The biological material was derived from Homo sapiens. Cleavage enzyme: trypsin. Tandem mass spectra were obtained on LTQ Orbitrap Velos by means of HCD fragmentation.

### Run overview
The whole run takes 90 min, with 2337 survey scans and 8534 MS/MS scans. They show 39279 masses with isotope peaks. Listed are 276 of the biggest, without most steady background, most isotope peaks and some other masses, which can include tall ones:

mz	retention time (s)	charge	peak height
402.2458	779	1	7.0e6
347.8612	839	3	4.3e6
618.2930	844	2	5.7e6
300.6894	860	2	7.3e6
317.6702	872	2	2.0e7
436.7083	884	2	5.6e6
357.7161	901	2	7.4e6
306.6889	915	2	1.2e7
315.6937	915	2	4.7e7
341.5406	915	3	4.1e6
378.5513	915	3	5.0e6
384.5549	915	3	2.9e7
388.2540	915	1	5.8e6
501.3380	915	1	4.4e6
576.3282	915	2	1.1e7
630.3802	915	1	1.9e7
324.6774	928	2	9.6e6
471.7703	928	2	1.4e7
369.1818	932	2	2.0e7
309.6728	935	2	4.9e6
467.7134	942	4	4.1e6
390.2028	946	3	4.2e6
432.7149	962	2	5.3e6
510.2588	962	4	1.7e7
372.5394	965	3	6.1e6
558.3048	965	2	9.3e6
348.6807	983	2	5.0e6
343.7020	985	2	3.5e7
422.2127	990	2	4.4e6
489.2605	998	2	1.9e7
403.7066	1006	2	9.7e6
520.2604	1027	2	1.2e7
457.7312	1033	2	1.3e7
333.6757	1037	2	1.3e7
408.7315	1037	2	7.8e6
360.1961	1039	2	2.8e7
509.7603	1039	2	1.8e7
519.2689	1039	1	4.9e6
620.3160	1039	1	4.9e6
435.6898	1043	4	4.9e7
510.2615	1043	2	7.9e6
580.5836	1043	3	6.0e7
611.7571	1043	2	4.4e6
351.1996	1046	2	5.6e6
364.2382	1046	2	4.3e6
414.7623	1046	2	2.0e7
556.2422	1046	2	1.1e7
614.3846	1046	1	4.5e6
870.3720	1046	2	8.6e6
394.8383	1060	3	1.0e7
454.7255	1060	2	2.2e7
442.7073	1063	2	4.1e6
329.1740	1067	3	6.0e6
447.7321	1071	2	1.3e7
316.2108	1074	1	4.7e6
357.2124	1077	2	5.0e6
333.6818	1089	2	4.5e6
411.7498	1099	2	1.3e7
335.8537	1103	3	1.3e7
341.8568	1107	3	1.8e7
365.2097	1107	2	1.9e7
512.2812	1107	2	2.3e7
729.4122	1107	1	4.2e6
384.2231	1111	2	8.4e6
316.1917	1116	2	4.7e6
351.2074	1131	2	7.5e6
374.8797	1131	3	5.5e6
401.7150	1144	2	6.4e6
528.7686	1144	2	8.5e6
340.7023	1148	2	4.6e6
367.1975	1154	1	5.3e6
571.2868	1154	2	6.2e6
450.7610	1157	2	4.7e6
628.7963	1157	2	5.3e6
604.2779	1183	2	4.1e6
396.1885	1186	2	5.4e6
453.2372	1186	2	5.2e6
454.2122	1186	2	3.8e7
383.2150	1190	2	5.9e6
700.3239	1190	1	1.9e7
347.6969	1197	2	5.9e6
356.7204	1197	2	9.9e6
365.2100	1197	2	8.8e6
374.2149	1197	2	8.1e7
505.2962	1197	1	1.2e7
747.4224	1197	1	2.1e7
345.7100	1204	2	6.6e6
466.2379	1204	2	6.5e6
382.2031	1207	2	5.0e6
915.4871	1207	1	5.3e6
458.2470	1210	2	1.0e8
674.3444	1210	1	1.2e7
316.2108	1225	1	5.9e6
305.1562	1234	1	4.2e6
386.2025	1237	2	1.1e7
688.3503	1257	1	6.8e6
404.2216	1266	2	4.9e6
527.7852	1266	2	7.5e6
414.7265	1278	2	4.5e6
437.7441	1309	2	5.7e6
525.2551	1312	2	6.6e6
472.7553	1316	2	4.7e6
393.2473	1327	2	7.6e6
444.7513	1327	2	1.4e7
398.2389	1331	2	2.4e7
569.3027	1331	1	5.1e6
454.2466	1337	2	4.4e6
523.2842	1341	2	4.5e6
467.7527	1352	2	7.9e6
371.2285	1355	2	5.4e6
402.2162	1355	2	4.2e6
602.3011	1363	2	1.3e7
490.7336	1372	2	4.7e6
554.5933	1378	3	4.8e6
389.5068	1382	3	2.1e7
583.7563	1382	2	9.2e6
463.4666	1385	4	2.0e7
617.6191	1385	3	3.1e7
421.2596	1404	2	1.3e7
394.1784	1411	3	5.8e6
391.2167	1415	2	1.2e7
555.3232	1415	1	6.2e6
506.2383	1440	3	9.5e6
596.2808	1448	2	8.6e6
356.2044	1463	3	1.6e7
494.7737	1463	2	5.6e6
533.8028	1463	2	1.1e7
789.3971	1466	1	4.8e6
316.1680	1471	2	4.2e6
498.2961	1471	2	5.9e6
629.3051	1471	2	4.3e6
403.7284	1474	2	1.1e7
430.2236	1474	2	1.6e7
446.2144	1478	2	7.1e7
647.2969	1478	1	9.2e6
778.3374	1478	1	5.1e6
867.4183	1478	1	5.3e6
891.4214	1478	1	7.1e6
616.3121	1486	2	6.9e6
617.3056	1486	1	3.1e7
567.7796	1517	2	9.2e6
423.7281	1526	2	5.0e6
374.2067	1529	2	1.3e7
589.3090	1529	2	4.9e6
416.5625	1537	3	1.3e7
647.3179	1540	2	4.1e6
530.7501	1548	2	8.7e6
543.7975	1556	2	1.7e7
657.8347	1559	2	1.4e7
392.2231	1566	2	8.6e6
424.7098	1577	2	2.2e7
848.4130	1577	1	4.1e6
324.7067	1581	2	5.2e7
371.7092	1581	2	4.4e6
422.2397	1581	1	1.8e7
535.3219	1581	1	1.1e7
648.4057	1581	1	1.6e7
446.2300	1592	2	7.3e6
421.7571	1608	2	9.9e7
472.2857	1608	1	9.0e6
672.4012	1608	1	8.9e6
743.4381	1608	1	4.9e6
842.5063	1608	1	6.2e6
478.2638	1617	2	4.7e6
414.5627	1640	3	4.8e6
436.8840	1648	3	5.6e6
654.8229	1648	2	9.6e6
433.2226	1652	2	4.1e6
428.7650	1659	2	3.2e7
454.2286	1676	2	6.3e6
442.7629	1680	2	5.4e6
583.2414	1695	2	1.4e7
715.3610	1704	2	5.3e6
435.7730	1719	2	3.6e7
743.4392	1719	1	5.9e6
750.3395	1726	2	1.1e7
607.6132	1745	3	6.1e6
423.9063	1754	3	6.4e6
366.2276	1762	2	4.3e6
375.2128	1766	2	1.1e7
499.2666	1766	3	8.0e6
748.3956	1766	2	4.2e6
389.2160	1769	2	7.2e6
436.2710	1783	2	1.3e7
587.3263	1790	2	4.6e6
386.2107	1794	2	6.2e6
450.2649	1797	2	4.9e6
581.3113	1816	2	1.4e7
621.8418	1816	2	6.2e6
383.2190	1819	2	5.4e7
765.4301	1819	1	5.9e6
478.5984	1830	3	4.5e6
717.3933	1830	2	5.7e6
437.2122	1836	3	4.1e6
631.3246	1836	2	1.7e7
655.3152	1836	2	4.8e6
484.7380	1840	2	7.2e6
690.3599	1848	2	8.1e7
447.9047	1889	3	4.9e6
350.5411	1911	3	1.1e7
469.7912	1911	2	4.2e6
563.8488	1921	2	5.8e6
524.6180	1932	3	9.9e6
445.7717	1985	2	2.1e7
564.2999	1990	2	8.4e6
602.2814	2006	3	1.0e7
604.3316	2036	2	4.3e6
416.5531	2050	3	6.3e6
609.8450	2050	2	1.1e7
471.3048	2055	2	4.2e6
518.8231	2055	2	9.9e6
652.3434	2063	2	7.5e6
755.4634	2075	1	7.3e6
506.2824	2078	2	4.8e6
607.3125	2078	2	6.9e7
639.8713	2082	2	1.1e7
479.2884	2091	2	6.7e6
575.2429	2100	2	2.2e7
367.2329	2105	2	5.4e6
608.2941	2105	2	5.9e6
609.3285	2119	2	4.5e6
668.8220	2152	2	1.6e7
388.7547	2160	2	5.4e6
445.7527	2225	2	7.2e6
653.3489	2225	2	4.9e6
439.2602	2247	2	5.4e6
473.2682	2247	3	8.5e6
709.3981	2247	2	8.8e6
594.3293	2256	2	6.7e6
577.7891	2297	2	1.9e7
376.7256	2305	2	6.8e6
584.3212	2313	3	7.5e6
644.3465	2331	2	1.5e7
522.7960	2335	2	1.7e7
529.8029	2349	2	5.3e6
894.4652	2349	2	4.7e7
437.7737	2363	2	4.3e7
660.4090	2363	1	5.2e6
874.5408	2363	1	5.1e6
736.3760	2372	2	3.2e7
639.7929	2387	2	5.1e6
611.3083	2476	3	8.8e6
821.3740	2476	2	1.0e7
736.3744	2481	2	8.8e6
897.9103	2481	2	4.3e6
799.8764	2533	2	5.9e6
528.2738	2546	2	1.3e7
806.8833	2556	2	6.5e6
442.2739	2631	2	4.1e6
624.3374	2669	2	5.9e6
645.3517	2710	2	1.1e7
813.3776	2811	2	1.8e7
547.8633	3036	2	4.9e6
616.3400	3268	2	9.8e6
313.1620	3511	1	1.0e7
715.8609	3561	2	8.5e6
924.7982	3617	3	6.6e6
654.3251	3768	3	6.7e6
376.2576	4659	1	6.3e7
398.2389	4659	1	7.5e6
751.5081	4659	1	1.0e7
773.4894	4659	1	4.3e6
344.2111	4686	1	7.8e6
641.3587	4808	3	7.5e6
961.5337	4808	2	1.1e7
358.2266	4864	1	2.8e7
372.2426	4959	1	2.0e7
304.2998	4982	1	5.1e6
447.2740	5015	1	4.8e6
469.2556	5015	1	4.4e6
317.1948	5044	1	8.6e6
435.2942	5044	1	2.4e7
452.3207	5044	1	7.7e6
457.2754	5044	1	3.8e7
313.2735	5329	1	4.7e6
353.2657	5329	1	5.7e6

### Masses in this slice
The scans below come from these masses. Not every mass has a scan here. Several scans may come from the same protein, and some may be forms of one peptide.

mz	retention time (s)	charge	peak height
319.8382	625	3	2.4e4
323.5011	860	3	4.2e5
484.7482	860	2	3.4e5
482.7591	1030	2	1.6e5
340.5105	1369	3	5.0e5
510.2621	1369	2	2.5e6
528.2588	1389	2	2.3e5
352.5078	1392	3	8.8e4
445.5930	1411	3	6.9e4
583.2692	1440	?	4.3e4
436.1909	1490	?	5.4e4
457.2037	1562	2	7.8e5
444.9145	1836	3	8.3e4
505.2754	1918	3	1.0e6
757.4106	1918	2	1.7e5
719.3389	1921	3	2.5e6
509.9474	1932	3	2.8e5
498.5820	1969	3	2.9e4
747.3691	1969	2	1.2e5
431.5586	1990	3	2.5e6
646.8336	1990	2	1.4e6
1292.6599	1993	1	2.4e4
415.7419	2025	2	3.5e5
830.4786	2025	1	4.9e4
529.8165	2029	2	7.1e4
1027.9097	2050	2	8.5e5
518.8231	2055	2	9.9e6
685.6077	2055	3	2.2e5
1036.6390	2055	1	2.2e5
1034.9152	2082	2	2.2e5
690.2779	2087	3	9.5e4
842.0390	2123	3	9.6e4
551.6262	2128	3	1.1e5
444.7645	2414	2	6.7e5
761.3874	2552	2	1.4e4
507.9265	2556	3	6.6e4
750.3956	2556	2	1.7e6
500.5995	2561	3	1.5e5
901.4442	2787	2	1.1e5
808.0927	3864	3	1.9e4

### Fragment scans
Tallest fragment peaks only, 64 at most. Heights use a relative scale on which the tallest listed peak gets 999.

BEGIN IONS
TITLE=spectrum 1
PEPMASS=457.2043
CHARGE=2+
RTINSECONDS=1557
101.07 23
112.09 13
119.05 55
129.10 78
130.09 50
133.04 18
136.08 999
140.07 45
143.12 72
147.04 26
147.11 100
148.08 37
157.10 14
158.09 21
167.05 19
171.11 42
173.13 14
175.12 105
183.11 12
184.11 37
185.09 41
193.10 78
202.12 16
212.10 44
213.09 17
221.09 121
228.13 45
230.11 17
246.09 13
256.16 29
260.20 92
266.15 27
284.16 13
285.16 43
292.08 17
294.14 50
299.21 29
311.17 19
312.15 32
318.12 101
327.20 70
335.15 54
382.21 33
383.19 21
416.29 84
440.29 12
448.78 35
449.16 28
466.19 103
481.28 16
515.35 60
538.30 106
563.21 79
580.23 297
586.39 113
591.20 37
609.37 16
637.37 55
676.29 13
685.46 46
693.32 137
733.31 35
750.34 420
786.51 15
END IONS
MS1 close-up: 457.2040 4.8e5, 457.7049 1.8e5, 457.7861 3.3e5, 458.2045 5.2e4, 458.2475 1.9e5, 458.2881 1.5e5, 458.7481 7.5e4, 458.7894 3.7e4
Ranked matches:
1. YGLNMC[+57.0215]R [very high, 99%]
Source protein: Small ribosomal subunit protein uS14 (RPS29, P62273)
Peak annotations: imm(Y) at 136.08 | y6 at 750.34 | y4 at 580.23 | y5 at 693.32 | b2 at 221.09 | y1 at 175.12 | y3 at 466.19 | y2-NH3 at 318.12 | y4-NH3 at 563.21 | a2 at 193.10 | int. GL-CO at 143.12 | y2 at 335.15 | int. LN at 228.13 | int. GLN at 285.16 | int. GL at 171.11 | y6-NH3 at 733.31 | y3-NH3 at 449.16 | y1-NH3 at 158.09 | imm(C(cam)) at 133.04 | int. MC[+57.0215] at 292.08 | int. NM at 246.09 | y5-NH3 at 676.29 | imm(R-NH3) at 112.09

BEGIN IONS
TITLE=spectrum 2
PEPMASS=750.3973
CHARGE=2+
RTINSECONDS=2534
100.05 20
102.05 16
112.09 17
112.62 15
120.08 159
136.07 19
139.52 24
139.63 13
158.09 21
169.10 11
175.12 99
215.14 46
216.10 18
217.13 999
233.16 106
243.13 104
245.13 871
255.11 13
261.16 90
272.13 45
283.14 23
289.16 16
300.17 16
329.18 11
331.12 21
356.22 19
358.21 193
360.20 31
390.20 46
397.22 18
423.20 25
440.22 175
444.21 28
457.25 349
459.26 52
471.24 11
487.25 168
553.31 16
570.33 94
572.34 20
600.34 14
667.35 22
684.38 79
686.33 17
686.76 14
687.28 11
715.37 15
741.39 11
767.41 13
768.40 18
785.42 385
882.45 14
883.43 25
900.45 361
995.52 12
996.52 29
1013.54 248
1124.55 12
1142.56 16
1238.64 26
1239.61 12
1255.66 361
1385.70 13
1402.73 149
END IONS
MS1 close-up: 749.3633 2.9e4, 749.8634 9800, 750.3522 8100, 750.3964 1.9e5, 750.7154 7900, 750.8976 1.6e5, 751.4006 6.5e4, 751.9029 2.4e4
Ranked matches:
1. PFLELDTNLPANR [very high, 99%]
Source protein: D-dopachrome decarboxylase (DDT, P30046) (or a close relative)
Peak annotations: a2 at 217.13 | b2 at 245.13 | y7 at 785.42 | y8 at 900.45 | y11 at 1255.66 | y4 at 457.25 | y9 at 1013.54 | b3 at 358.21 | y4-NH3 at 440.22 | b4 at 487.25 | imm(F) at 120.08 | y12 at 1402.73 | int. FL-CO at 233.16 | int. LE at 243.13 | y1 at 175.12 | y5 at 570.33 | int. FL at 261.16 | y6 at 684.38 | a4 at 459.26 | int. LE-CO at 215.14 | int. FLE at 390.20 | y2-NH3 at 272.13 | y3 at 360.20 | int. LDTN at 444.21 | y11-NH3 at 1238.64 | y8-NH3 at 883.43 | int. PAN at 283.14 | y6-NH3 at 667.35 | int. DTN at 331.12 | y1-NH3 at 158.09 | a5 at 572.34 | int. LEL at 356.22 | y7-NH3 at 768.40 | int. TN at 216.10 | imm(R-NH3) at 112.09 | y2 at 289.16 | imm(E) at 102.05 | y5-NH3 at 553.31 | b6 at 715.37 | y8-H2O at 882.45 | b5 at 600.34 | y7-H2O at 767.41 | y12-NH3 at 1385.70 | y9-H2O at 995.52 | int. TNL at 329.18 | parent-H2O 2+ at 741.39 | int. PA at 169.10 | int. LELD at 471.24

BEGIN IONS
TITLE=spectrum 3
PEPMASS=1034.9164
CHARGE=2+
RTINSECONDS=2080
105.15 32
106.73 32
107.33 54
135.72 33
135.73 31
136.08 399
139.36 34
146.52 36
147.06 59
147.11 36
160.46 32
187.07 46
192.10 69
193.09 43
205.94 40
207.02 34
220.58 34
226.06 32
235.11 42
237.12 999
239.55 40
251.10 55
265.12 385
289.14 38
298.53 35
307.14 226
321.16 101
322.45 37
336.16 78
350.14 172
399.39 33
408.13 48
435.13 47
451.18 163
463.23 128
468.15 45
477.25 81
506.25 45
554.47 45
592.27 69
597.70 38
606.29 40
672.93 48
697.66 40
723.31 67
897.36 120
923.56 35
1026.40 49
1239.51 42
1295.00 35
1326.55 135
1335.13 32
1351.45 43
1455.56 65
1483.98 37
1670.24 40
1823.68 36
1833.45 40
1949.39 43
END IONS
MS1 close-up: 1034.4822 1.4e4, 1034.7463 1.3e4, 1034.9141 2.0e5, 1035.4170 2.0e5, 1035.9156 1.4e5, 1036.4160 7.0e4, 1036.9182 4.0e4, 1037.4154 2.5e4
Ranked matches:
1. TYADYESVNEC[+71.0371]MEGVC[+57.0215]K [high, 90%]
Source protein: Enhancer of rudimentary homolog (ERH, P84090)
Peak annotations: a2 at 237.12 | imm(Y) at 136.08 | b2 at 265.12 | y2 at 307.14 | int. YAD at 350.14 | b4 at 451.18 | y11 at 1326.55 | y4 at 463.23 | y7 at 897.36 | b3 at 336.16 | y5 at 592.27 | y6 at 723.31 | y8 at 1026.40 | int. EC[+71.0371]M at 435.13 | int. AD at 187.07 | y10 at 1239.51 | y1 at 147.11

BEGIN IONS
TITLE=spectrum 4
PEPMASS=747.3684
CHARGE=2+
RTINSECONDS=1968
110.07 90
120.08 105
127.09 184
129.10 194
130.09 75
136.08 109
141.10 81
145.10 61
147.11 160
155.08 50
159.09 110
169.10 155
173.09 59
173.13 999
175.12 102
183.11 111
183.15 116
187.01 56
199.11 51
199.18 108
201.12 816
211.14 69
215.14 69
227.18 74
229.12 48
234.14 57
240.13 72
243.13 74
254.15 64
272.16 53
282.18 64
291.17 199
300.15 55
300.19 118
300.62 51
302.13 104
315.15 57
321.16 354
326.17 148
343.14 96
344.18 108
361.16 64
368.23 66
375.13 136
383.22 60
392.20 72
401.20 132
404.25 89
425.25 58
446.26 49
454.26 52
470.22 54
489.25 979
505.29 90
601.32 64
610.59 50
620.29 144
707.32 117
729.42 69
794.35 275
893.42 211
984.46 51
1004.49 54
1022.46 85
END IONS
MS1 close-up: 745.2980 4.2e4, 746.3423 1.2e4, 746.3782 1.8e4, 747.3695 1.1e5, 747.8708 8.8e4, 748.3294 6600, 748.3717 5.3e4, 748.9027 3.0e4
Ranked matches:
1. SIVTAEVSSMPAC[+71.0371]K [high, 90%]
Source protein: Trafficking protein particle complex subunit 6B (TRAPPC6B, Q86SZ2)
Peak annotations: a2 at 173.13 | y4 at 489.25 | b2 at 201.12 | y2 at 321.16 | y7 at 794.35 | y8 at 893.42 | y1-H2O at 129.10 | y1 at 147.11 | int. PA at 169.10 | y5 at 620.29 | int. VTAE at 401.20 | b3 at 300.19 | y6 at 707.32 | b2-H2O at 183.11 | int. TAE at 302.13 | int. PAC[+71.0371] at 343.14 | y9 at 1022.46 | int. PA-CO at 141.10 | y1-NH3 at 130.09 | y3 at 392.20 | b3-H2O at 282.18 | b6 at 601.32 | int. TA-CO at 145.10 | int. TA at 173.09 | int. AEV at 300.15 | b5-H2O at 454.26 | int. TA-H2O at 155.08 | int. EV at 229.12

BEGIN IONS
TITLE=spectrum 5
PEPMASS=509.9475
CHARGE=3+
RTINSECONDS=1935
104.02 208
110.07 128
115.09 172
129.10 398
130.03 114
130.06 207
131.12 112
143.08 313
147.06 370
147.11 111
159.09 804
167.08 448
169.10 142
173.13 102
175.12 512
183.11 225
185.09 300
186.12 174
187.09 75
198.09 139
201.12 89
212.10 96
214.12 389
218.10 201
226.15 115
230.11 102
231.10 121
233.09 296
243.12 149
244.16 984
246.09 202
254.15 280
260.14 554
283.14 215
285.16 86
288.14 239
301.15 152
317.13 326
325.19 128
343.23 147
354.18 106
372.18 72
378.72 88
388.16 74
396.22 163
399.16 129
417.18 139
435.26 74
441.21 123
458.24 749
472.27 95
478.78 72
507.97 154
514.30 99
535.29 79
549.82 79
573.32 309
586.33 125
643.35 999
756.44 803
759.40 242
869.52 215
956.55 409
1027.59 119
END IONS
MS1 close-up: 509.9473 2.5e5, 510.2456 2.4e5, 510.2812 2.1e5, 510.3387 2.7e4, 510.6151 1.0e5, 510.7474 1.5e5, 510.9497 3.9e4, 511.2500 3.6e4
Ranked matches:
1. LC[+71.0371]AAAASILGKPADR [moderate, 75%]
2. other [very low, 25%]
Source protein: D-dopachrome decarboxylase (DDT, P30046) (or a close relative), if the peptide is right
Peak annotations: y6 at 643.35 | y7 at 756.44 | y4 at 458.24 | a2 at 260.14 | y1 at 175.12 | y9 at 956.55 | int. AAA at 214.12 | int. C[+71.0371]AA at 317.13 | b2 at 288.14 | y8 at 869.52 | int. AAAS at 301.15 | y5 at 586.33 | y4-NH3 at 441.21 | y10 at 1027.59 | int. AAS at 230.11 | y10 2+ at 514.30 | int. AAS-H2O at 212.10 | y7 2+ at 378.72 | y5-NH3 2+ at 285.16 | y11 2+ at 549.82 | y8 2+ at 435.26 | int. C[+71.0371]AAA at 388.16 | y9 2+ at 478.78

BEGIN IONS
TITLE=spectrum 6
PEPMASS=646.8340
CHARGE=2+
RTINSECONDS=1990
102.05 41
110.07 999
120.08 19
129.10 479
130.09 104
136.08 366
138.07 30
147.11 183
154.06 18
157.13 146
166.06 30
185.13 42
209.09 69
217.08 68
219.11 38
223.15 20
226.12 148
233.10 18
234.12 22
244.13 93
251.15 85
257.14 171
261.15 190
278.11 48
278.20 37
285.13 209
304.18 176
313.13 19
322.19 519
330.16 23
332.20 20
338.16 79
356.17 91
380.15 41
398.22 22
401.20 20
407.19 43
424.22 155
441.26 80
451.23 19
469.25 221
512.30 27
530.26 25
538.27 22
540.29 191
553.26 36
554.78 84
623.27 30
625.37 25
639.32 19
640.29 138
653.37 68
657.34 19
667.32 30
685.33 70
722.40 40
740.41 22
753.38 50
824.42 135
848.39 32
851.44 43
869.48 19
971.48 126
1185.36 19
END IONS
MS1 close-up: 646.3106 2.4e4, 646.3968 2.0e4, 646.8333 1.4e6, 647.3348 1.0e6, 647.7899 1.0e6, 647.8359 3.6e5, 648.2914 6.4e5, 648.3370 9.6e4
Ranked matches:
1. ALHFAISEYNK [very high, 99%]
Source protein: Cystatin-S (CST4, P01036) (or a close relative)
Peak annotations: imm(H) at 110.07 | b3 at 322.19 | y1-H2O at 129.10 | imm(Y) at 136.08 | b4 at 469.25 | int. HF at 285.13 | b5 at 540.29 | y2 at 261.15 | y1 at 147.11 | b3-H2O at 304.18 | int. HF-CO at 257.14 | y3 at 424.22 | a2 at 157.13 | y5 at 640.29 | y7 at 824.42 | y8 at 971.48 | y1-NH3 at 130.09 | y2-NH3 at 244.13 | int. HFA at 356.17 | int. LH at 251.15 | y9 2+ at 554.78 | a4 at 441.26 | int. SE at 217.08 | b6 at 653.37 | y6 at 753.38 | int. YN at 278.11 | b8-H2O at 851.44 | y3-NH3 at 407.19 | b2 at 185.13 | imm(E) at 102.05 | int. SEY at 380.15 | b7-H2O at 722.40 | int. FA at 219.11 | y4 at 553.26 | y5-NH3 at 623.27 | a5 at 512.30 | int. ISE at 330.16 | b7 at 740.41 | int. FAI at 332.20 | int. LH-CO at 223.15 | imm(F) at 120.08

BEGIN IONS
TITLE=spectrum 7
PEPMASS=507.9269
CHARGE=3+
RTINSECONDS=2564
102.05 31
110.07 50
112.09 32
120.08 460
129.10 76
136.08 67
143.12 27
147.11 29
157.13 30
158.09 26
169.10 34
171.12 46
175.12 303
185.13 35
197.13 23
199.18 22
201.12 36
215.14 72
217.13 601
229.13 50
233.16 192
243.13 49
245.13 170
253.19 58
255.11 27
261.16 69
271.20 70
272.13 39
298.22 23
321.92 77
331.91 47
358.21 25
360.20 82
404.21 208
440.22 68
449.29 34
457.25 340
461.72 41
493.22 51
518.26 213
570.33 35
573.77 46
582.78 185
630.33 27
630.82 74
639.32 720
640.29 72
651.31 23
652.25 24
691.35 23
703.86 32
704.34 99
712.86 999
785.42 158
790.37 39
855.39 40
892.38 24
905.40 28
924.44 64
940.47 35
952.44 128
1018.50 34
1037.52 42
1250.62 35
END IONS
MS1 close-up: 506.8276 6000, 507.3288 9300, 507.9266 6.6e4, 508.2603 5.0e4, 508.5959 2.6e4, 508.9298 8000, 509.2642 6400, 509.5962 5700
Against scan 2, this peptide measures about 21.98 Da heavier. Shared peaks include that scan's b2, b3, y1, y3, y4, y5 and y7.
Ranked matches:
1. PFLELDTNLPANR with a sodium ion in place of a proton (+21.982 Da); the site is not settled [high, 90%]
Source protein: D-dopachrome decarboxylase (DDT, P30046) (or a close relative)
Peak annotations: y12 2+ at 712.86 | y11 2+ at 639.32 | a2 at 217.13 | imm(F) at 120.08 | y4 at 457.25 | y1 at 175.12 | y9 2+ at 518.26 | int. FL-CO at 233.16 | y10 2+ at 582.78 | b2 at 245.13 | y7 at 785.42 | b8 at 952.44 | y12-NH3 2+ at 704.34 | y3 at 360.20 | y11-NH3 2+ at 630.82 | int. LE-CO at 215.14 | int. FL at 261.16 | y4-NH3 at 440.22 | a8 at 924.44 | int. LELD[+21.9819] at 493.22 | y4 2+ at 229.13 | int. LE at 243.13 | y10-H2O 2+ at 573.77 | y8 2+ at 461.72 | y2-NH3 at 272.13 | y5 at 570.33 | int. PA at 169.10 | y9-NH3 at 1018.50 | y12-H2O 2+ at 703.86 | imm(R-NH3) at 112.09 | imm(E) at 102.05 | y8-NH3 at 905.40 | y1-NH3 at 158.09 | b3 at 358.21

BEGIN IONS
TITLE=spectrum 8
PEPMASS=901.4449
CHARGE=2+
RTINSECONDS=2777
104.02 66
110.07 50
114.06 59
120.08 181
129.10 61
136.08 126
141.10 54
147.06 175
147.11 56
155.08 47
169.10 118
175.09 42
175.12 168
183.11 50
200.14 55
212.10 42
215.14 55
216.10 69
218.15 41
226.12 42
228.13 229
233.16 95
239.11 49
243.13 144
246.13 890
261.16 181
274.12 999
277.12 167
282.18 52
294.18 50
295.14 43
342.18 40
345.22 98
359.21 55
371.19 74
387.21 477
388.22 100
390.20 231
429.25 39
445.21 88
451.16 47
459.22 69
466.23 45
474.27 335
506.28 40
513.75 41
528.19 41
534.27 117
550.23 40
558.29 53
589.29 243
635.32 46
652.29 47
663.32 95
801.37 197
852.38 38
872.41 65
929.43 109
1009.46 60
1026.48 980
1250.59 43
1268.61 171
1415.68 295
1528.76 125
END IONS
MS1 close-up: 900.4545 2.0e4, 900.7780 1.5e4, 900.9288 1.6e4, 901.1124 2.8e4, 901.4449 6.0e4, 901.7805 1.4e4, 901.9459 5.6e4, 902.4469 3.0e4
Ranked matches:
1. C[+71.0371]VIFEIPGAPDDEAVR [moderate, 70%]
2. other [very low, 30%]
Source protein: Splicing factor 45 (RBM17, Q96I25), if the peptide is right
Peak annotations: b2 at 274.12 | y10 at 1026.48 | a2 at 246.13 | b3 at 387.21 | y4 at 474.27 | y13 at 1415.68 | y5 at 589.29 | int. IFE at 390.20 | y7 at 801.37 | imm(F) at 120.08 | int. IF at 261.16 | a1 at 147.06 | y12 at 1268.61 | y1 at 175.12 | int. FE at 277.12 | int. EI at 243.13 | y14 at 1528.76 | int. AP at 169.10 | b4 at 534.27 | y9 at 929.43 | y3 at 345.22 | b5 at 663.32 | int. IF-CO at 233.16 | y8 at 872.41 | y10-NH3 at 1009.46 | a3 at 359.21 | int. EI-CO at 215.14 | int. AP-CO at 141.10 | int. PG at 155.08 | a5 at 635.32 | y12-H2O at 1250.59 | int. PGA at 226.12 | y10 2+ at 513.75 | int. PDDEA at 528.19 | a4 at 506.28

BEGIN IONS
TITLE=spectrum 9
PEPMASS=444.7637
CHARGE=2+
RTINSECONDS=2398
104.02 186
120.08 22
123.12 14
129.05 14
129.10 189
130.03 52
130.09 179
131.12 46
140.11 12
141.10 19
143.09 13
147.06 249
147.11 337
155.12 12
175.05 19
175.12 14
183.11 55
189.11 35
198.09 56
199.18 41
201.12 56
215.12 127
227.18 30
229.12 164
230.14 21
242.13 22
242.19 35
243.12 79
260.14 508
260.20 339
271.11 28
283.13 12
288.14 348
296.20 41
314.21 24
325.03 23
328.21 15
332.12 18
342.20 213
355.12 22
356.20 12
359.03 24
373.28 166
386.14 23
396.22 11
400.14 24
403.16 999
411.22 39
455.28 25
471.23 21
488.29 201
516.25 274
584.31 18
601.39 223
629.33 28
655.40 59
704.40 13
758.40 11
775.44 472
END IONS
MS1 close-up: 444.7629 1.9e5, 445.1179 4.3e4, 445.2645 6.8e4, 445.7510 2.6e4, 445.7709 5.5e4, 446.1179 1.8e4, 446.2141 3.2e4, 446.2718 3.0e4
Ranked matches:
1. IC[+71.0371]LDILK [moderate, 75%]
2. other [very low, 25%]
Source protein: Ubiquitin-conjugating enzyme E2 N (UBE2N, P61088) (or a close relative), if the peptide is right
Peak annotations: int. C[+71.0371]LD at 403.16 | a2 at 260.14 | y6 at 775.44 | b2 at 288.14 | y2 at 260.20 | y1 at 147.11 | b4 at 516.25 | y5 at 601.39 | int. LDI at 342.20 | y1-H2O at 129.10 | y1-NH3 at 130.09 | y3 at 373.28 | int. LD at 229.12 | int. LD-CO at 201.12 | int. IL-CO at 199.18 | y2-H2O at 242.19 | int. IL at 227.18 | b5 at 629.33 | int. LDIL at 455.28

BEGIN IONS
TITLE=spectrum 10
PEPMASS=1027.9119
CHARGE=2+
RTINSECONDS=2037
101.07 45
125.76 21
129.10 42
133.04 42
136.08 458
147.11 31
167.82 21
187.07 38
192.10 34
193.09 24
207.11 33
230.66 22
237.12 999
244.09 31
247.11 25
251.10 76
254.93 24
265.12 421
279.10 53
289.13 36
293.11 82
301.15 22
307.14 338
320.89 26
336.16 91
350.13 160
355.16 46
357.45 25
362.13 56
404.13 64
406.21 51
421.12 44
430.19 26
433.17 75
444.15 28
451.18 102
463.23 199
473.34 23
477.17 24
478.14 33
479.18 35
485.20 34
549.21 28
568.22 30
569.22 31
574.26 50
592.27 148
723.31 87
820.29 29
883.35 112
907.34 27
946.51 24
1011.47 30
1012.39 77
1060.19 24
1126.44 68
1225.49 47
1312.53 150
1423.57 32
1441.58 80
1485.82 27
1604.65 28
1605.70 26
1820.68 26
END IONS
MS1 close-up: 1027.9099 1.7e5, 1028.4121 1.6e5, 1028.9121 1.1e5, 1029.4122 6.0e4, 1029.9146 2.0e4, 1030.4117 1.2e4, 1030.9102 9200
Relative to scan 3, the neutral mass is about 14.01 Da lighter. Shared peaks include scan 3's b2, b3, b4, y1, y2, y4, y5 and y6. Moved by the same mass: scan 3's y7 to 883.35, y8 to 1012.39, y10 to 1225.49, y11 to 1312.53.
Ranked matches:
1. TYADYESVNEC[+57.0215]MEGVC[+57.0215]K [very high, 99%]
Source protein: Enhancer of rudimentary homolog (ERH, P84090)
Peak annotations: a2 at 237.12 | imm(Y) at 136.08 | b2 at 265.12 | y2 at 307.14 | y4 at 463.23 | int. YAD at 350.13 | y11 at 1312.53 | y5 at 592.27 | y7 at 883.35 | b4 at 451.18 | b3 at 336.16 | y6 at 723.31 | int. YE at 293.11 | y12 at 1441.58 | y8 at 1012.39 | int. DY-CO at 251.10 | b4-H2O at 433.17 | y9 at 1126.44 | int. DY at 279.10 | y3 at 406.21 | y5-H2O at 574.26 | y10 at 1225.49 | int. EC[+57.0215]M at 421.12 | imm(C(cam)) at 133.04 | y1-H2O at 129.10 | int. AD at 187.07 | y2-H2O at 289.13 | int. ADYE at 479.18 | int. C[+57.0215]MEG at 478.14 | y12-H2O at 1423.57 | y1 at 147.11 | int. NE at 244.09 | y13 at 1604.65 | int. ESVN at 430.19 | b2-H2O at 247.11

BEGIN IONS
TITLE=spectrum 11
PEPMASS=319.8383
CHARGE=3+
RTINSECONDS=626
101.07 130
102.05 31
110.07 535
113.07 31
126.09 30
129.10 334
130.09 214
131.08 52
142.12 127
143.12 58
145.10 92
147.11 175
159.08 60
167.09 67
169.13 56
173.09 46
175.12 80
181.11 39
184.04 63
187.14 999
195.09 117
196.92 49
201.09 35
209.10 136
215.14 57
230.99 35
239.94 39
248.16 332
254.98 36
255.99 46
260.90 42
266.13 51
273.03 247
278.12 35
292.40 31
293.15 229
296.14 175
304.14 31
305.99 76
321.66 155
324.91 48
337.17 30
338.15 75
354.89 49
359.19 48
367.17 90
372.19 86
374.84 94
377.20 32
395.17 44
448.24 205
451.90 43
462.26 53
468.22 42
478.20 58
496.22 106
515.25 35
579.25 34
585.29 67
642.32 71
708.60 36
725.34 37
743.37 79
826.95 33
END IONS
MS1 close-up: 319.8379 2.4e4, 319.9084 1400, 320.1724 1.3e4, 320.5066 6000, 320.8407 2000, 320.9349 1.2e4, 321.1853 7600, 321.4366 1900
Ranked matches:
1. TITGHAETK [very high, 99%]
Source protein: Transcription factor BTF3 (BTF3, P20290)
Peak annotations: a2 at 187.14 | imm(H) at 110.07 | y1-H2O at 129.10 | y2 at 248.16 | y5 2+ at 293.15 | y1-NH3 at 130.09 | y4 at 448.24 | y1 at 147.11 | int. TGH at 296.14 | y6 2+ at 321.66 | int. HA at 209.10 | int. GH at 195.09 | int. TGHA at 367.17 | y7 2+ at 372.19 | y7 at 743.37 | int. HAE at 338.15 | y6 at 642.32 | int. GH-CO at 167.09 | y5 at 585.29 | int. TG at 159.08 | b2 at 215.14 | int. TG-CO at 131.08 | int. GHA at 266.13 | y3-H2O at 359.19 | int. AE-CO at 173.09 | int. GHAE at 395.17 | int. HA-CO at 181.11 | int. TGH-H2O at 278.12 | int. AE at 201.09 | y3 at 377.20 | imm(E) at 102.05

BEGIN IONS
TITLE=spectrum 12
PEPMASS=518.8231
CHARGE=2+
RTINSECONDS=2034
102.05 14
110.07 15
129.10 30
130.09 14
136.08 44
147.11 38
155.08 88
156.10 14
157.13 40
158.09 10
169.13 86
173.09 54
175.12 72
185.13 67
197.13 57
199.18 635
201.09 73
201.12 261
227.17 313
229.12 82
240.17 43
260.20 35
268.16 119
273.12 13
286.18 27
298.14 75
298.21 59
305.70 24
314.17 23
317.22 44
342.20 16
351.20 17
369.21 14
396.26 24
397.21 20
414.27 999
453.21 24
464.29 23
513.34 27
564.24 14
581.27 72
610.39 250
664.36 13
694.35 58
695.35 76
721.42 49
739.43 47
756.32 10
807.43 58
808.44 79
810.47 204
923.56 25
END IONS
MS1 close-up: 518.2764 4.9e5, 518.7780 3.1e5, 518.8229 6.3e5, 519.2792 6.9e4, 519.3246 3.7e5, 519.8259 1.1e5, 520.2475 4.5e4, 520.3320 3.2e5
Ranked matches:
1. LLAEPVPGIK [very high, 99%]
Source protein: Ubiquitin-conjugating enzyme E2 N (UBE2N, P61088) (or a close relative)
Peak annotations: y4 at 414.27 | a2 at 199.18 | b2 at 227.17 | y6 at 610.39 | y8 at 810.47 | int. PGI at 268.16 | int. PG at 155.08 | int. PV-CO at 169.13 | int. AEP at 298.14 | int. AE at 201.09 | int. LA at 185.13 | b3 at 298.21 | int. PV at 197.13 | int. AE-CO at 173.09 | y7-H2O at 721.42 | y7 at 739.43 | y3 at 317.22 | int. LA-CO at 157.13 | y1 at 147.11 | y2 at 260.20 | y1-H2O at 129.10 | y5 at 513.34 | y9 at 923.56 | y6 2+ at 305.70 | y4-H2O at 396.26 | int. PVPGI at 464.29 | int. LAE at 314.17 | int. AEPV at 397.21 | int. PVPG at 351.20 | imm(E) at 102.05 | y1-NH3 at 130.09

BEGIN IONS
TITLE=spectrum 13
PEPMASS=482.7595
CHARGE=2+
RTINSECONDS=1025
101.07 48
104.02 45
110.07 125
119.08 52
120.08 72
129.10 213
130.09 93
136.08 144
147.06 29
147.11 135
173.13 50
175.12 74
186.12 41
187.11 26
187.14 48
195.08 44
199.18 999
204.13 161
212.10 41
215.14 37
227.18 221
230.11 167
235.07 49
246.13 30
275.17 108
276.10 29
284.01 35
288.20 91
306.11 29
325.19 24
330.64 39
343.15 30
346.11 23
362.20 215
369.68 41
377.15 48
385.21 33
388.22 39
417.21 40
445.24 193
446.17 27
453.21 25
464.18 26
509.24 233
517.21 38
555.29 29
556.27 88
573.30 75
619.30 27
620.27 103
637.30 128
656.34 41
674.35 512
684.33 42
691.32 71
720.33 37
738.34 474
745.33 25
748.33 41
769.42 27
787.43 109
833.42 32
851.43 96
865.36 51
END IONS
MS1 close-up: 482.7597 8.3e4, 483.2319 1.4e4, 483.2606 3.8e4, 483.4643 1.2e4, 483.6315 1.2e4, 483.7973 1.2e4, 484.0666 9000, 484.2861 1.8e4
Ranked matches:
1. LLTQM[+15.9949]SAGK [very high, 99%]
Source protein: Trafficking protein particle complex subunit 6B (TRAPPC6B, Q86SZ2)
Peak annotations: a2 at 199.18 | y7-CH4SO at 674.35 | y7 at 738.34 | y5 at 509.24 | b2 at 227.18 | y4 at 362.20 | y1-H2O at 129.10 | y5-CH4SO at 445.24 | int. TQ at 230.11 | y2 at 204.13 | y1 at 147.11 | y6 at 637.30 | y8-CH4SO at 787.43 | y3 at 275.17 | y6-NH3 at 620.27 | y8 at 851.43 | y1-NH3 at 130.09 | y6-CH4SO at 573.30 | int. M[+15.9949]S at 235.07 | imm(Q) at 101.07 | int. LT-CO at 187.14 | int. TQM[+15.9949] at 377.15 | y7 2+ at 369.68 | y2-H2O at 186.12 | int. TQ-H2O at 212.10 | y8-H2O 2+ at 417.21 | y7-H2O at 720.33 | int. LT at 215.14 | y8-H2O at 833.42 | int. M[+15.9949]SA at 306.11 | int. QM[+15.9949] at 276.10 | int. TQM[+15.9949]S at 464.18 | y2-NH3 at 187.11

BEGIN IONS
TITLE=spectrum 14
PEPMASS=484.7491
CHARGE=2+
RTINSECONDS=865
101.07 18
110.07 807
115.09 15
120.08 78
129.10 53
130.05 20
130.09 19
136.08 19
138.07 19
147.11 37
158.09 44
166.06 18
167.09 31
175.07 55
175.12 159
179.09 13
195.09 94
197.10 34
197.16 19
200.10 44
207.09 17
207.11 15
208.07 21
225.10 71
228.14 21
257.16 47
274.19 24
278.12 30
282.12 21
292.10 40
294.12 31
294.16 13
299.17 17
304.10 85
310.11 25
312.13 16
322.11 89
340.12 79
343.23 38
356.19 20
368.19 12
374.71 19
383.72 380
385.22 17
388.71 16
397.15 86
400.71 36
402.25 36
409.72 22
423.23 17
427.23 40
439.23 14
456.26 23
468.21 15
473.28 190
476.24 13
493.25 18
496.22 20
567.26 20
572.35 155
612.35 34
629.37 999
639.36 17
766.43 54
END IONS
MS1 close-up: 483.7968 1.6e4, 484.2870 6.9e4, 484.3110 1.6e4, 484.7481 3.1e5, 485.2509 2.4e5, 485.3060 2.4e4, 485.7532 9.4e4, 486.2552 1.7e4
Ranked matches:
1. DSHGVAQVR [very high, 99%]
Source protein: Small ribosomal subunit protein uS15 (RPS13, P62277)
Peak annotations: y6 at 629.37 | imm(H) at 110.07 | y7 2+ at 383.72 | y4 at 473.28 | y1 at 175.12 | y5 at 572.35 | int. HG at 195.09 | b3-H2O at 322.11 | b4 at 397.15 | b3 at 340.12 | int. SH at 225.10 | a2 at 175.07 | y7 at 766.43 | y2-NH3 at 257.16 | y1-NH3 at 158.09 | int. AQ at 200.10 | y8 2+ at 427.23 | y3 at 402.25 | int. SH-CO at 197.10 | y6-NH3 at 612.35 | int. HG-CO at 167.09 | y2 at 274.19 | y4-NH3 at 456.26 | int. SHG at 282.12 | int. QV at 228.14 | int. GVAQ at 356.19 | b5 at 496.22 | b6 at 567.26 | imm(Q) at 101.07 | int. VAQ at 299.17 | y3-NH3 at 385.22 | int. SH-H2O at 207.09 | a3 at 312.13 | parent-NH3 2+ at 476.24 | int. HGV at 294.16

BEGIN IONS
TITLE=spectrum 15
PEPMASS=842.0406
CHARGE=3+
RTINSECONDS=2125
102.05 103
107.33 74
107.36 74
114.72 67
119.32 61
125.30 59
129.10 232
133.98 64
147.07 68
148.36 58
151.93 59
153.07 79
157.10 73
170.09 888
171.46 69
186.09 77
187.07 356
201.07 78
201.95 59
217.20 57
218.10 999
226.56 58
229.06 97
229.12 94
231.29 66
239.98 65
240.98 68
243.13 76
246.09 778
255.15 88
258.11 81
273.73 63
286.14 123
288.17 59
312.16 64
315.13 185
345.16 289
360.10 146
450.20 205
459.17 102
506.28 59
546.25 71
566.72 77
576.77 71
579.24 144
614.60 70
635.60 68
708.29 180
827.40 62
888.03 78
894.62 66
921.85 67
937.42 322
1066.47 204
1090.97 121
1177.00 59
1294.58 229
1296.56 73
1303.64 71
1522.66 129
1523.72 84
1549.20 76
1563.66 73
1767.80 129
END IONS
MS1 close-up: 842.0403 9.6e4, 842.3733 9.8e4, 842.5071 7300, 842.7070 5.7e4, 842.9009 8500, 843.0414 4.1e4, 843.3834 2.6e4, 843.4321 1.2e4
Ranked matches:
1. NMVGAGEVDEDLEVETKEEC[+57.0215]E[+14.0157]K [low, 40%]
2. other [low, 60%]
Source protein: Splicing factor 45 (RBM17, Q96I25), if the peptide is right
Peak annotations: a2 at 218.10 | b2 at 246.09 | y7 at 937.42 | b3 at 345.16 | y1-H2O at 129.10 | y10 at 1294.58 | y3 at 450.20 | y8 at 1066.47 | int. GAGE at 315.13 | y5 at 708.29 | int. DED at 360.10 | y4 at 579.24 | imm(E) at 102.05 | int. VDED at 459.17 | b2-NH3 at 229.06 | int. AGE at 258.11 | int. GAG at 186.09

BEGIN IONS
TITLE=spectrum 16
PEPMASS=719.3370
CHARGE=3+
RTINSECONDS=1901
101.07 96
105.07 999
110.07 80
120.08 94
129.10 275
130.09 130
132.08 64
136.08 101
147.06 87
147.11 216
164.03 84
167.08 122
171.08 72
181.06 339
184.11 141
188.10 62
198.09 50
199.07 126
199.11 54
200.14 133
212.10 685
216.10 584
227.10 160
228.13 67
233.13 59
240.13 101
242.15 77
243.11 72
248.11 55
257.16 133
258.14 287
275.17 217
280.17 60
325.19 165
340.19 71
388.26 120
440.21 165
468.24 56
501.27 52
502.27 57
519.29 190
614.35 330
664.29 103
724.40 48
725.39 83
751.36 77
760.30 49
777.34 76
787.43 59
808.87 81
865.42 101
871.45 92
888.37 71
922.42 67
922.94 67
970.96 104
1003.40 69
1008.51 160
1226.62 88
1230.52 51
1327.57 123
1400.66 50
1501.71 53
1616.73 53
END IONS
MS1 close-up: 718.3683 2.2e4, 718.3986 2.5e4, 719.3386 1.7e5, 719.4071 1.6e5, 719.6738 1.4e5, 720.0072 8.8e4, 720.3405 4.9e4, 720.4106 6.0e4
Ranked matches:
1. SQPNLDTC[+71.0371]AFHEQPELQK [moderate, 70%]
2. other [very low, 30%]
Source protein: Cystatin-S (CST4, P01036) (or a close relative), if the peptide is right
Peak annotations: b2 at 216.10 | y5 at 614.35 | y2-NH3 at 258.14 | y1-H2O at 129.10 | y2 at 275.17 | y1 at 147.11 | int. PNLD at 440.21 | int. PNL at 325.19 | y8 at 1008.51 | y2-H2O at 257.16 | y1-NH3 at 130.09 | b2-NH3 at 199.07 | y3 at 388.26 | y16 2+ at 970.96 | y14 2+ at 865.42 | imm(Q) at 101.07 | imm(F) at 120.08 | y7 at 871.45 | y10 at 1226.62 | y13 2+ at 808.87 | imm(H) at 110.07 | y12 2+ at 751.36 | int. PEL at 340.19 | a2 at 188.10 | int. QPEL at 468.24 | y12 at 1501.71 | y13 at 1616.73 | y11 at 1400.66 | b2-H2O at 198.09 | y6-H2O at 724.40

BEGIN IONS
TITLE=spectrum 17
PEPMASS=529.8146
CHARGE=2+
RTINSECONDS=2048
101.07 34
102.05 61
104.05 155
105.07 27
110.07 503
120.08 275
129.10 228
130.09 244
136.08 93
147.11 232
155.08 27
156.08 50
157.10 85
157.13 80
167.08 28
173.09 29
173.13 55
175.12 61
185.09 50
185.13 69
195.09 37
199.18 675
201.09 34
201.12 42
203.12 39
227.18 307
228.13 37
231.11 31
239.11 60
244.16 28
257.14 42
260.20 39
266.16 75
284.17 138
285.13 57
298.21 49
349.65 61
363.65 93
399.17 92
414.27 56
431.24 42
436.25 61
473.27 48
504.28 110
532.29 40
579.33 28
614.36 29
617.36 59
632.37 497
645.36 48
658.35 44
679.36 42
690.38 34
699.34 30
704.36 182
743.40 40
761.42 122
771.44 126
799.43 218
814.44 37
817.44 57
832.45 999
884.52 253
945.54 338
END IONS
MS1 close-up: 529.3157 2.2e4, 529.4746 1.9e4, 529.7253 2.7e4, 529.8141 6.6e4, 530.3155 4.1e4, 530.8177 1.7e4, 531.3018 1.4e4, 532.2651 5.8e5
Relative to scan 12, this peptide measures about 21.98 Da heavier. The peaks in common include scan 12's b2, b3, y1, y2 and y4. Shifted by that mass: that scan's y7 to 761.42, y8 to 832.45, y9 to 945.54.
Ranked matches:
1. LLAEPVPGIK, carrying a sodium ion in place of a proton (+21.982 Da) at an undetermined site [high, 90%]
Source protein: Ubiquitin-conjugating enzyme E2 N (UBE2N, P61088) (or a close relative)
Peak annotations: y8 at 832.45 | a2 at 199.18 | y9 at 945.54 | b2 at 227.18 | y1-NH3 at 130.09 | y1 at 147.11 | y1-H2O at 129.10 | b8 at 799.43 | a8 at 771.44 | y7 at 761.42 | int. LA-CO at 157.13 | int. LA at 185.13 | a6 at 617.36 | y4 at 414.27 | b3 at 298.21 | y9 2+ at 473.27 | b6 at 645.36 | y7-H2O at 743.40 | y2 at 260.20 | y8-H2O at 814.44 | int. PG at 155.08

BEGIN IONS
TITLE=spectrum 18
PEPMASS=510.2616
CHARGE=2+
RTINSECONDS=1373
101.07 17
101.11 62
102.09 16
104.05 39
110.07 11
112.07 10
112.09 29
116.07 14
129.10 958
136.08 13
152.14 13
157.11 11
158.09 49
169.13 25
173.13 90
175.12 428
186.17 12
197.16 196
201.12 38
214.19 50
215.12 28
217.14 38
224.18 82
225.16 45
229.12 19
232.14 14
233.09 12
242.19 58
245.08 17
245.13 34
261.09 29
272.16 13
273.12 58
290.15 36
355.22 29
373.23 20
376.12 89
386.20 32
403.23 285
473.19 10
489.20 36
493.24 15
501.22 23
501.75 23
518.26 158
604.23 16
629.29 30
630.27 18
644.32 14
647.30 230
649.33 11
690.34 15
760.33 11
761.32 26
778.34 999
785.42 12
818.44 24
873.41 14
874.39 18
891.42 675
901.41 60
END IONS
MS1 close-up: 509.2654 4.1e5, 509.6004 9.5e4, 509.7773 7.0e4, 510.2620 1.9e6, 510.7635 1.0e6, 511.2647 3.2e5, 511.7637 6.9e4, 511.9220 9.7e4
Ranked matches:
1. KIMENSGIQ [high, 85%]
2. KLSSAENDR [very low, 10%]
Source protein: ATPase family AAA domain-containing protein 5 (ATAD5, Q96QE3)
Peak annotations, taking the likeliest candidate: y7 at 778.34 | y8 at 891.42 | y6 at 647.30 | y5 at 518.26 | b2-H2O at 224.18 | a1 at 101.11 | b2 at 242.19 | a2 at 214.19 | b2-NH3 at 225.16 | imm(M) at 104.05 | int. IM-CO at 217.14 | int. IM at 245.13 | y4-H2O at 386.20 | y6-H2O at 629.29 | int. ME at 261.09 | b3-H2O at 355.22 | y7-NH3 at 761.32 | parent-NH3 2+ at 501.75 | b3 at 373.23 | y8-NH3 at 874.39 | y6-NH3 at 630.27 | imm(Q) at 101.07 | y8-H2O at 873.41 | int. ME-CO at 233.09 | y7-H2O at 760.33

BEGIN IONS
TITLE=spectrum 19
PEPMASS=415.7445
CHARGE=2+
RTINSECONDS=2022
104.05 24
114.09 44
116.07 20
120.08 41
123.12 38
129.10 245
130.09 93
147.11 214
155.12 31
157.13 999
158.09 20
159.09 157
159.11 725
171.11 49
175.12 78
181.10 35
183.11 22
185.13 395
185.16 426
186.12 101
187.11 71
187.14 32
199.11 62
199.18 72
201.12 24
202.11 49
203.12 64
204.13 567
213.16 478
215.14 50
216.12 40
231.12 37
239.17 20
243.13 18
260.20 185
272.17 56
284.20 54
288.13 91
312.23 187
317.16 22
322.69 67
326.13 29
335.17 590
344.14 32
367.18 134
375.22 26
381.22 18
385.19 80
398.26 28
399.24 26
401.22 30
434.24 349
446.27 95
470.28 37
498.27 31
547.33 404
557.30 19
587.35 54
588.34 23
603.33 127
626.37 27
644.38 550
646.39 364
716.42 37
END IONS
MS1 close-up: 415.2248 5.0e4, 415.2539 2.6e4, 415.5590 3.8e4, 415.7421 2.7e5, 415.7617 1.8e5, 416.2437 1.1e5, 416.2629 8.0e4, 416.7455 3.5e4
Ranked matches:
1. SVPTWLK [high, 85%]
2. other [very low, 15%]
Source protein: Small ribosomal subunit protein uS15 (RPS13, P62277)
Peak annotations: a2 at 159.11 | y5 at 644.38 | y4 at 547.33 | y1-H2O at 129.10 | y1 at 147.11 | y2 at 260.20 | imm(W) at 159.09 | int. PTW-H2O at 367.18 | y3 at 446.27 | y1-NH3 at 130.09 | int. PTW at 385.19 | b2 at 187.11 | y5 2+ at 322.69 | int. PTWL at 498.27 | int. TWL at 401.22

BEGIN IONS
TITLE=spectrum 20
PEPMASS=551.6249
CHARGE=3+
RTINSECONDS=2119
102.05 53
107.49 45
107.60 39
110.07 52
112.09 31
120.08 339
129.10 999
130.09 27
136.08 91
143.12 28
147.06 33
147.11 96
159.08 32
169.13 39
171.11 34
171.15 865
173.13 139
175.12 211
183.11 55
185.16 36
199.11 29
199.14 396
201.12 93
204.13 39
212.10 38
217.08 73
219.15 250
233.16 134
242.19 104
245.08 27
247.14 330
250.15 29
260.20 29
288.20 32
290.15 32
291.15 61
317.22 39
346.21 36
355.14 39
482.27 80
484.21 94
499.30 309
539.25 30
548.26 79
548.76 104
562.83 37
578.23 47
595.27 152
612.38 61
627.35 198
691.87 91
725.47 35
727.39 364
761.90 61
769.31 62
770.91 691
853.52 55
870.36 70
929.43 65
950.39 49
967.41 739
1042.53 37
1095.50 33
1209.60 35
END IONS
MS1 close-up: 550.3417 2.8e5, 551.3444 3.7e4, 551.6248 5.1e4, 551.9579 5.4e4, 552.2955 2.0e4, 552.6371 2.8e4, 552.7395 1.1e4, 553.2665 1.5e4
Ranked matches:
1. VVVFIKPTC[+71.0371]PYC[+57.0215]R [high, 90%]
Source protein: Glutaredoxin-1 (GLRX, P35754)
Peak annotations: a2 at 171.15 | y7 at 967.41 | b2 at 199.14 | imm(F) at 120.08 | y1 at 175.12 | y4 at 595.27 | y8 2+ isotope at 548.76 | y7 2+ at 484.21 | imm(Y) at 136.08 | y8 2+ at 548.26 | y6 at 870.36 | y5 at 769.31 | y7-NH3 at 950.39 | y4-NH3 at 578.23 | int. VVF at 346.21 | y8 at 1095.50 | imm(R-NH3) at 112.09 | y8-H2O 2+ at 539.25

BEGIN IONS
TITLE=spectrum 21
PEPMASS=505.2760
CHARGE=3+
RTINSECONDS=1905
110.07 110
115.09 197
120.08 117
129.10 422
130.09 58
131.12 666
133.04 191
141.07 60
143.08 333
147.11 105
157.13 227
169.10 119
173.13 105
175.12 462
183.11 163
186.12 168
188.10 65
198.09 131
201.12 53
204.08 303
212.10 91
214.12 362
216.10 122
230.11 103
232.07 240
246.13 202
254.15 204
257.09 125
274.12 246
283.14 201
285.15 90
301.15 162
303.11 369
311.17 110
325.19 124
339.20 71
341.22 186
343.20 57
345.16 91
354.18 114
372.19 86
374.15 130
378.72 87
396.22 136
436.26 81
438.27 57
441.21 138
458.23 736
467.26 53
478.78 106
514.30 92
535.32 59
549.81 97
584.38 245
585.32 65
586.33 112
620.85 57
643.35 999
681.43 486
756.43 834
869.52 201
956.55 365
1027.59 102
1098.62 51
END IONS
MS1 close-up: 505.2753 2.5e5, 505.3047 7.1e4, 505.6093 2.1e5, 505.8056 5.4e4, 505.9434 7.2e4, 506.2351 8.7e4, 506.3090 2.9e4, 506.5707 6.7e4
Ranked matches:
1. LC[+57.0215]AAAASILGKPADR [very high, 99%]
Source protein: D-dopachrome decarboxylase (DDT, P30046) (or a close relative)
Peak annotations: y6 at 643.35 | y7 at 756.43 | y4 at 458.23 | y1 at 175.12 | int. C[+57.0215]AA at 303.11 | y9 at 956.55 | int. AAA at 214.12 | b2 at 274.12 | a2 at 246.13 | y8 at 869.52 | imm(C(cam)) at 133.04 | int. AAAS at 301.15 | y4-NH3 at 441.21 | int. C[+57.0215]AAA at 374.15 | y5 at 586.33 | y9 2+ at 478.78 | int. AAS at 230.11 | y10 at 1027.59 | y11 2+ at 549.81 | y10 2+ at 514.30 | int. AAS-H2O at 212.10 | b3 at 345.16 | y5-NH3 2+ at 285.15 | y7 2+ at 378.72 | y13 2+ at 620.85 | int. AASI at 343.20 | y11 at 1098.62

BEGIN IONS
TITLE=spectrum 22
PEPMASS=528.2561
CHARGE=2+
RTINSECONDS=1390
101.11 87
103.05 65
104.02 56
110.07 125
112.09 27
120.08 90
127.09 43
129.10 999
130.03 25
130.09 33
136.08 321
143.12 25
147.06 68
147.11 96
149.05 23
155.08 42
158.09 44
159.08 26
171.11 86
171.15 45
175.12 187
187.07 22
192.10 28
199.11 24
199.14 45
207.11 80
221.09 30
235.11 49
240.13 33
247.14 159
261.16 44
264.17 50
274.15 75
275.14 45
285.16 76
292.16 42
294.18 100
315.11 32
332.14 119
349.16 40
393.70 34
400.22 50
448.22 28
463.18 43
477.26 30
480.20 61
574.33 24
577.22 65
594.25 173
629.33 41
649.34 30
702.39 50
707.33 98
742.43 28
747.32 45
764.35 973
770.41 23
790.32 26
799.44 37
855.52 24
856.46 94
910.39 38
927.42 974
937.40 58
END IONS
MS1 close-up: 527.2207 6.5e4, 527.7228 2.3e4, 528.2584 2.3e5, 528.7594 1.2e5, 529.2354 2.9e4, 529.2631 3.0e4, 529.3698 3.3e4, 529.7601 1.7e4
Ranked matches:
1. KYGLNMC[+71.0371]R [high, 90%]
Source protein: Small ribosomal subunit protein uS14 (RPS29, P62273)
Peak annotations: y7 at 927.42 | y6 at 764.35 | imm(Y) at 136.08 | y1 at 175.12 | y4 at 594.25 | y2-NH3 at 332.14 | y5 at 707.33 | a1 at 101.11 | int. GL at 171.11 | int. GLN at 285.16 | b2-H2O at 274.15 | y4-NH3 at 577.22 | y3 at 480.20 | a2 at 264.17 | y6-NH3 at 747.32 | b2-NH3 at 275.14 | y1-NH3 at 158.09 | y3-NH3 at 463.18 | b2 at 292.16 | y2 at 349.16 | y7-NH3 at 910.39 | int. YG at 221.09 | int. YGLN at 448.22 | imm(R-NH3) at 112.09 | int. GL-CO at 143.12

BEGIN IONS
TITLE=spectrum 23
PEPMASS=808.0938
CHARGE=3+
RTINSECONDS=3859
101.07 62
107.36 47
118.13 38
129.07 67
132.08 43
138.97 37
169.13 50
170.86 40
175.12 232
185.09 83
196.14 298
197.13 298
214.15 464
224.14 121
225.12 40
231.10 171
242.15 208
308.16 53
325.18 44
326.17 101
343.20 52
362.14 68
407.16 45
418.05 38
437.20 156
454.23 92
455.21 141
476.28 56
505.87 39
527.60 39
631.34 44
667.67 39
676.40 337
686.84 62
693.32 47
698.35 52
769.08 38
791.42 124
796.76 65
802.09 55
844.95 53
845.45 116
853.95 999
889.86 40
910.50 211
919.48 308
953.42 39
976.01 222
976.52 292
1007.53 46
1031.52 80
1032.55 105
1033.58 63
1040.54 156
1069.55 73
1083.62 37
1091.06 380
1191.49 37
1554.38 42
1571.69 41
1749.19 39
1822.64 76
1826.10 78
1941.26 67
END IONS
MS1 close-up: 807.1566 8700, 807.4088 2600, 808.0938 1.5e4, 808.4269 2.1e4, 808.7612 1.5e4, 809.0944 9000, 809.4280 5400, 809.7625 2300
Ranked matches: unassigned

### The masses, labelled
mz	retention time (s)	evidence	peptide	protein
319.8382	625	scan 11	TITGHAETK	BTF3
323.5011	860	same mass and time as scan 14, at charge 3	DSHGVAQVR	RPS13
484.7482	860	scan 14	DSHGVAQVR	RPS13
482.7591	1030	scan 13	LLTQM[+15.9949]SAGK	TRAPPC6B
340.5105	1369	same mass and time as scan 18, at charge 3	KIMENSGIQ	ATAD5
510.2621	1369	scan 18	KIMENSGIQ	ATAD5
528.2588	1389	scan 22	KYGLNMC[+71.0371]R	RPS29
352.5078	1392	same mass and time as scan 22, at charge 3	KYGLNMC[+71.0371]R	RPS29
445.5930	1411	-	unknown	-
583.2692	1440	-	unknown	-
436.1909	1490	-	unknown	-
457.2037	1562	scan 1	YGLNMC[+57.0215]R	RPS29
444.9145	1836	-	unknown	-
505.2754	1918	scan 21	LC[+57.0215]AAAASILGKPADR	DDT (or a close relative)
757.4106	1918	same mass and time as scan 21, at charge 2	LC[+57.0215]AAAASILGKPADR	DDT (or a close relative)
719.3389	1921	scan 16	SQPNLDTC[+71.0371]AFHEQPELQK (uncertain)	CST4 (or a close relative), if the peptide is right
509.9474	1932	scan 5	LC[+71.0371]AAAASILGKPADR (uncertain)	DDT (or a close relative), if the peptide is right
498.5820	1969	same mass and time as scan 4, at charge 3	SIVTAEVSSMPAC[+71.0371]K	TRAPPC6B
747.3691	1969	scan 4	SIVTAEVSSMPAC[+71.0371]K	TRAPPC6B
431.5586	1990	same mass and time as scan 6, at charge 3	ALHFAISEYNK	CST4 (or a close relative)
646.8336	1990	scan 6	ALHFAISEYNK	CST4 (or a close relative)
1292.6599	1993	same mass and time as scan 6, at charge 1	ALHFAISEYNK	CST4 (or a close relative)
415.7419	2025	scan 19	SVPTWLK	RPS13
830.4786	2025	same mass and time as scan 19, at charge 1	SVPTWLK	RPS13
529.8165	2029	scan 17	LLAEPVPGIK, carrying a sodium ion in place of a proton (+21.982 Da) at an undetermined site	UBE2N (or a close relative)
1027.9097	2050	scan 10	TYADYESVNEC[+57.0215]MEGVC[+57.0215]K	ERH
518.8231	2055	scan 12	LLAEPVPGIK	UBE2N (or a close relative)
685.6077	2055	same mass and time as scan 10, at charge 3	TYADYESVNEC[+57.0215]MEGVC[+57.0215]K	ERH
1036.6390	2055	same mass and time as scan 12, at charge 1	LLAEPVPGIK	UBE2N (or a close relative)
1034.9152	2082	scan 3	TYADYESVNEC[+71.0371]MEGVC[+57.0215]K	ERH
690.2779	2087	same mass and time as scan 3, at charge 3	TYADYESVNEC[+71.0371]MEGVC[+57.0215]K	ERH
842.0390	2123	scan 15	NMVGAGEVDEDLEVETKEEC[+57.0215]E[+14.0157]K (only a guess)	RBM17, if the peptide is right
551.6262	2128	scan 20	VVVFIKPTC[+71.0371]PYC[+57.0215]R	GLRX
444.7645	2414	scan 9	IC[+71.0371]LDILK (uncertain)	UBE2N (or a close relative), if the peptide is right
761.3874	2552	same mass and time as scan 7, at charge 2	PFLELDTNLPANR, carrying a sodium ion in place of a proton (+21.982 Da) at an undetermined site	DDT (or a close relative)
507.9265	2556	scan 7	PFLELDTNLPANR and a sodium ion in place of a proton (+21.982 Da), position not fixed by the fragments	DDT (or a close relative)
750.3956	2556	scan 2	PFLELDTNLPANR	DDT (or a close relative)
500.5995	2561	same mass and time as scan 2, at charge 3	PFLELDTNLPANR	DDT (or a close relative)
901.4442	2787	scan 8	C[+71.0371]VIFEIPGAPDDEAVR (uncertain)	RBM17, if the peptide is right
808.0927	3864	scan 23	unknown	-

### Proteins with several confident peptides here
- Scans 1 and 22: 2 peptides of Small ribosomal subunit protein uS14 (RPS29, P62273). These scans cover residues 33-40 of its 56 residues.
- Scans 2, 7 and 21: 2 peptides of D-dopachrome decarboxylase (DDT, P30046). These scans cover residues 2-14 and 23-37 of its 118 residues. Each could also come from a close relative. Scan 5 may belong here too.
- Scans 4 and 13: 2 peptides of Trafficking protein particle complex subunit 6B (TRAPPC6B, Q86SZ2). These scans cover residues 101-109 and 137-150 of its 158 residues.
- Scans 14 and 19: 2 peptides of Small ribosomal subunit protein uS15 (RPS13, P62277). These scans cover residues 21-27 and 56-64 of its 151 residues.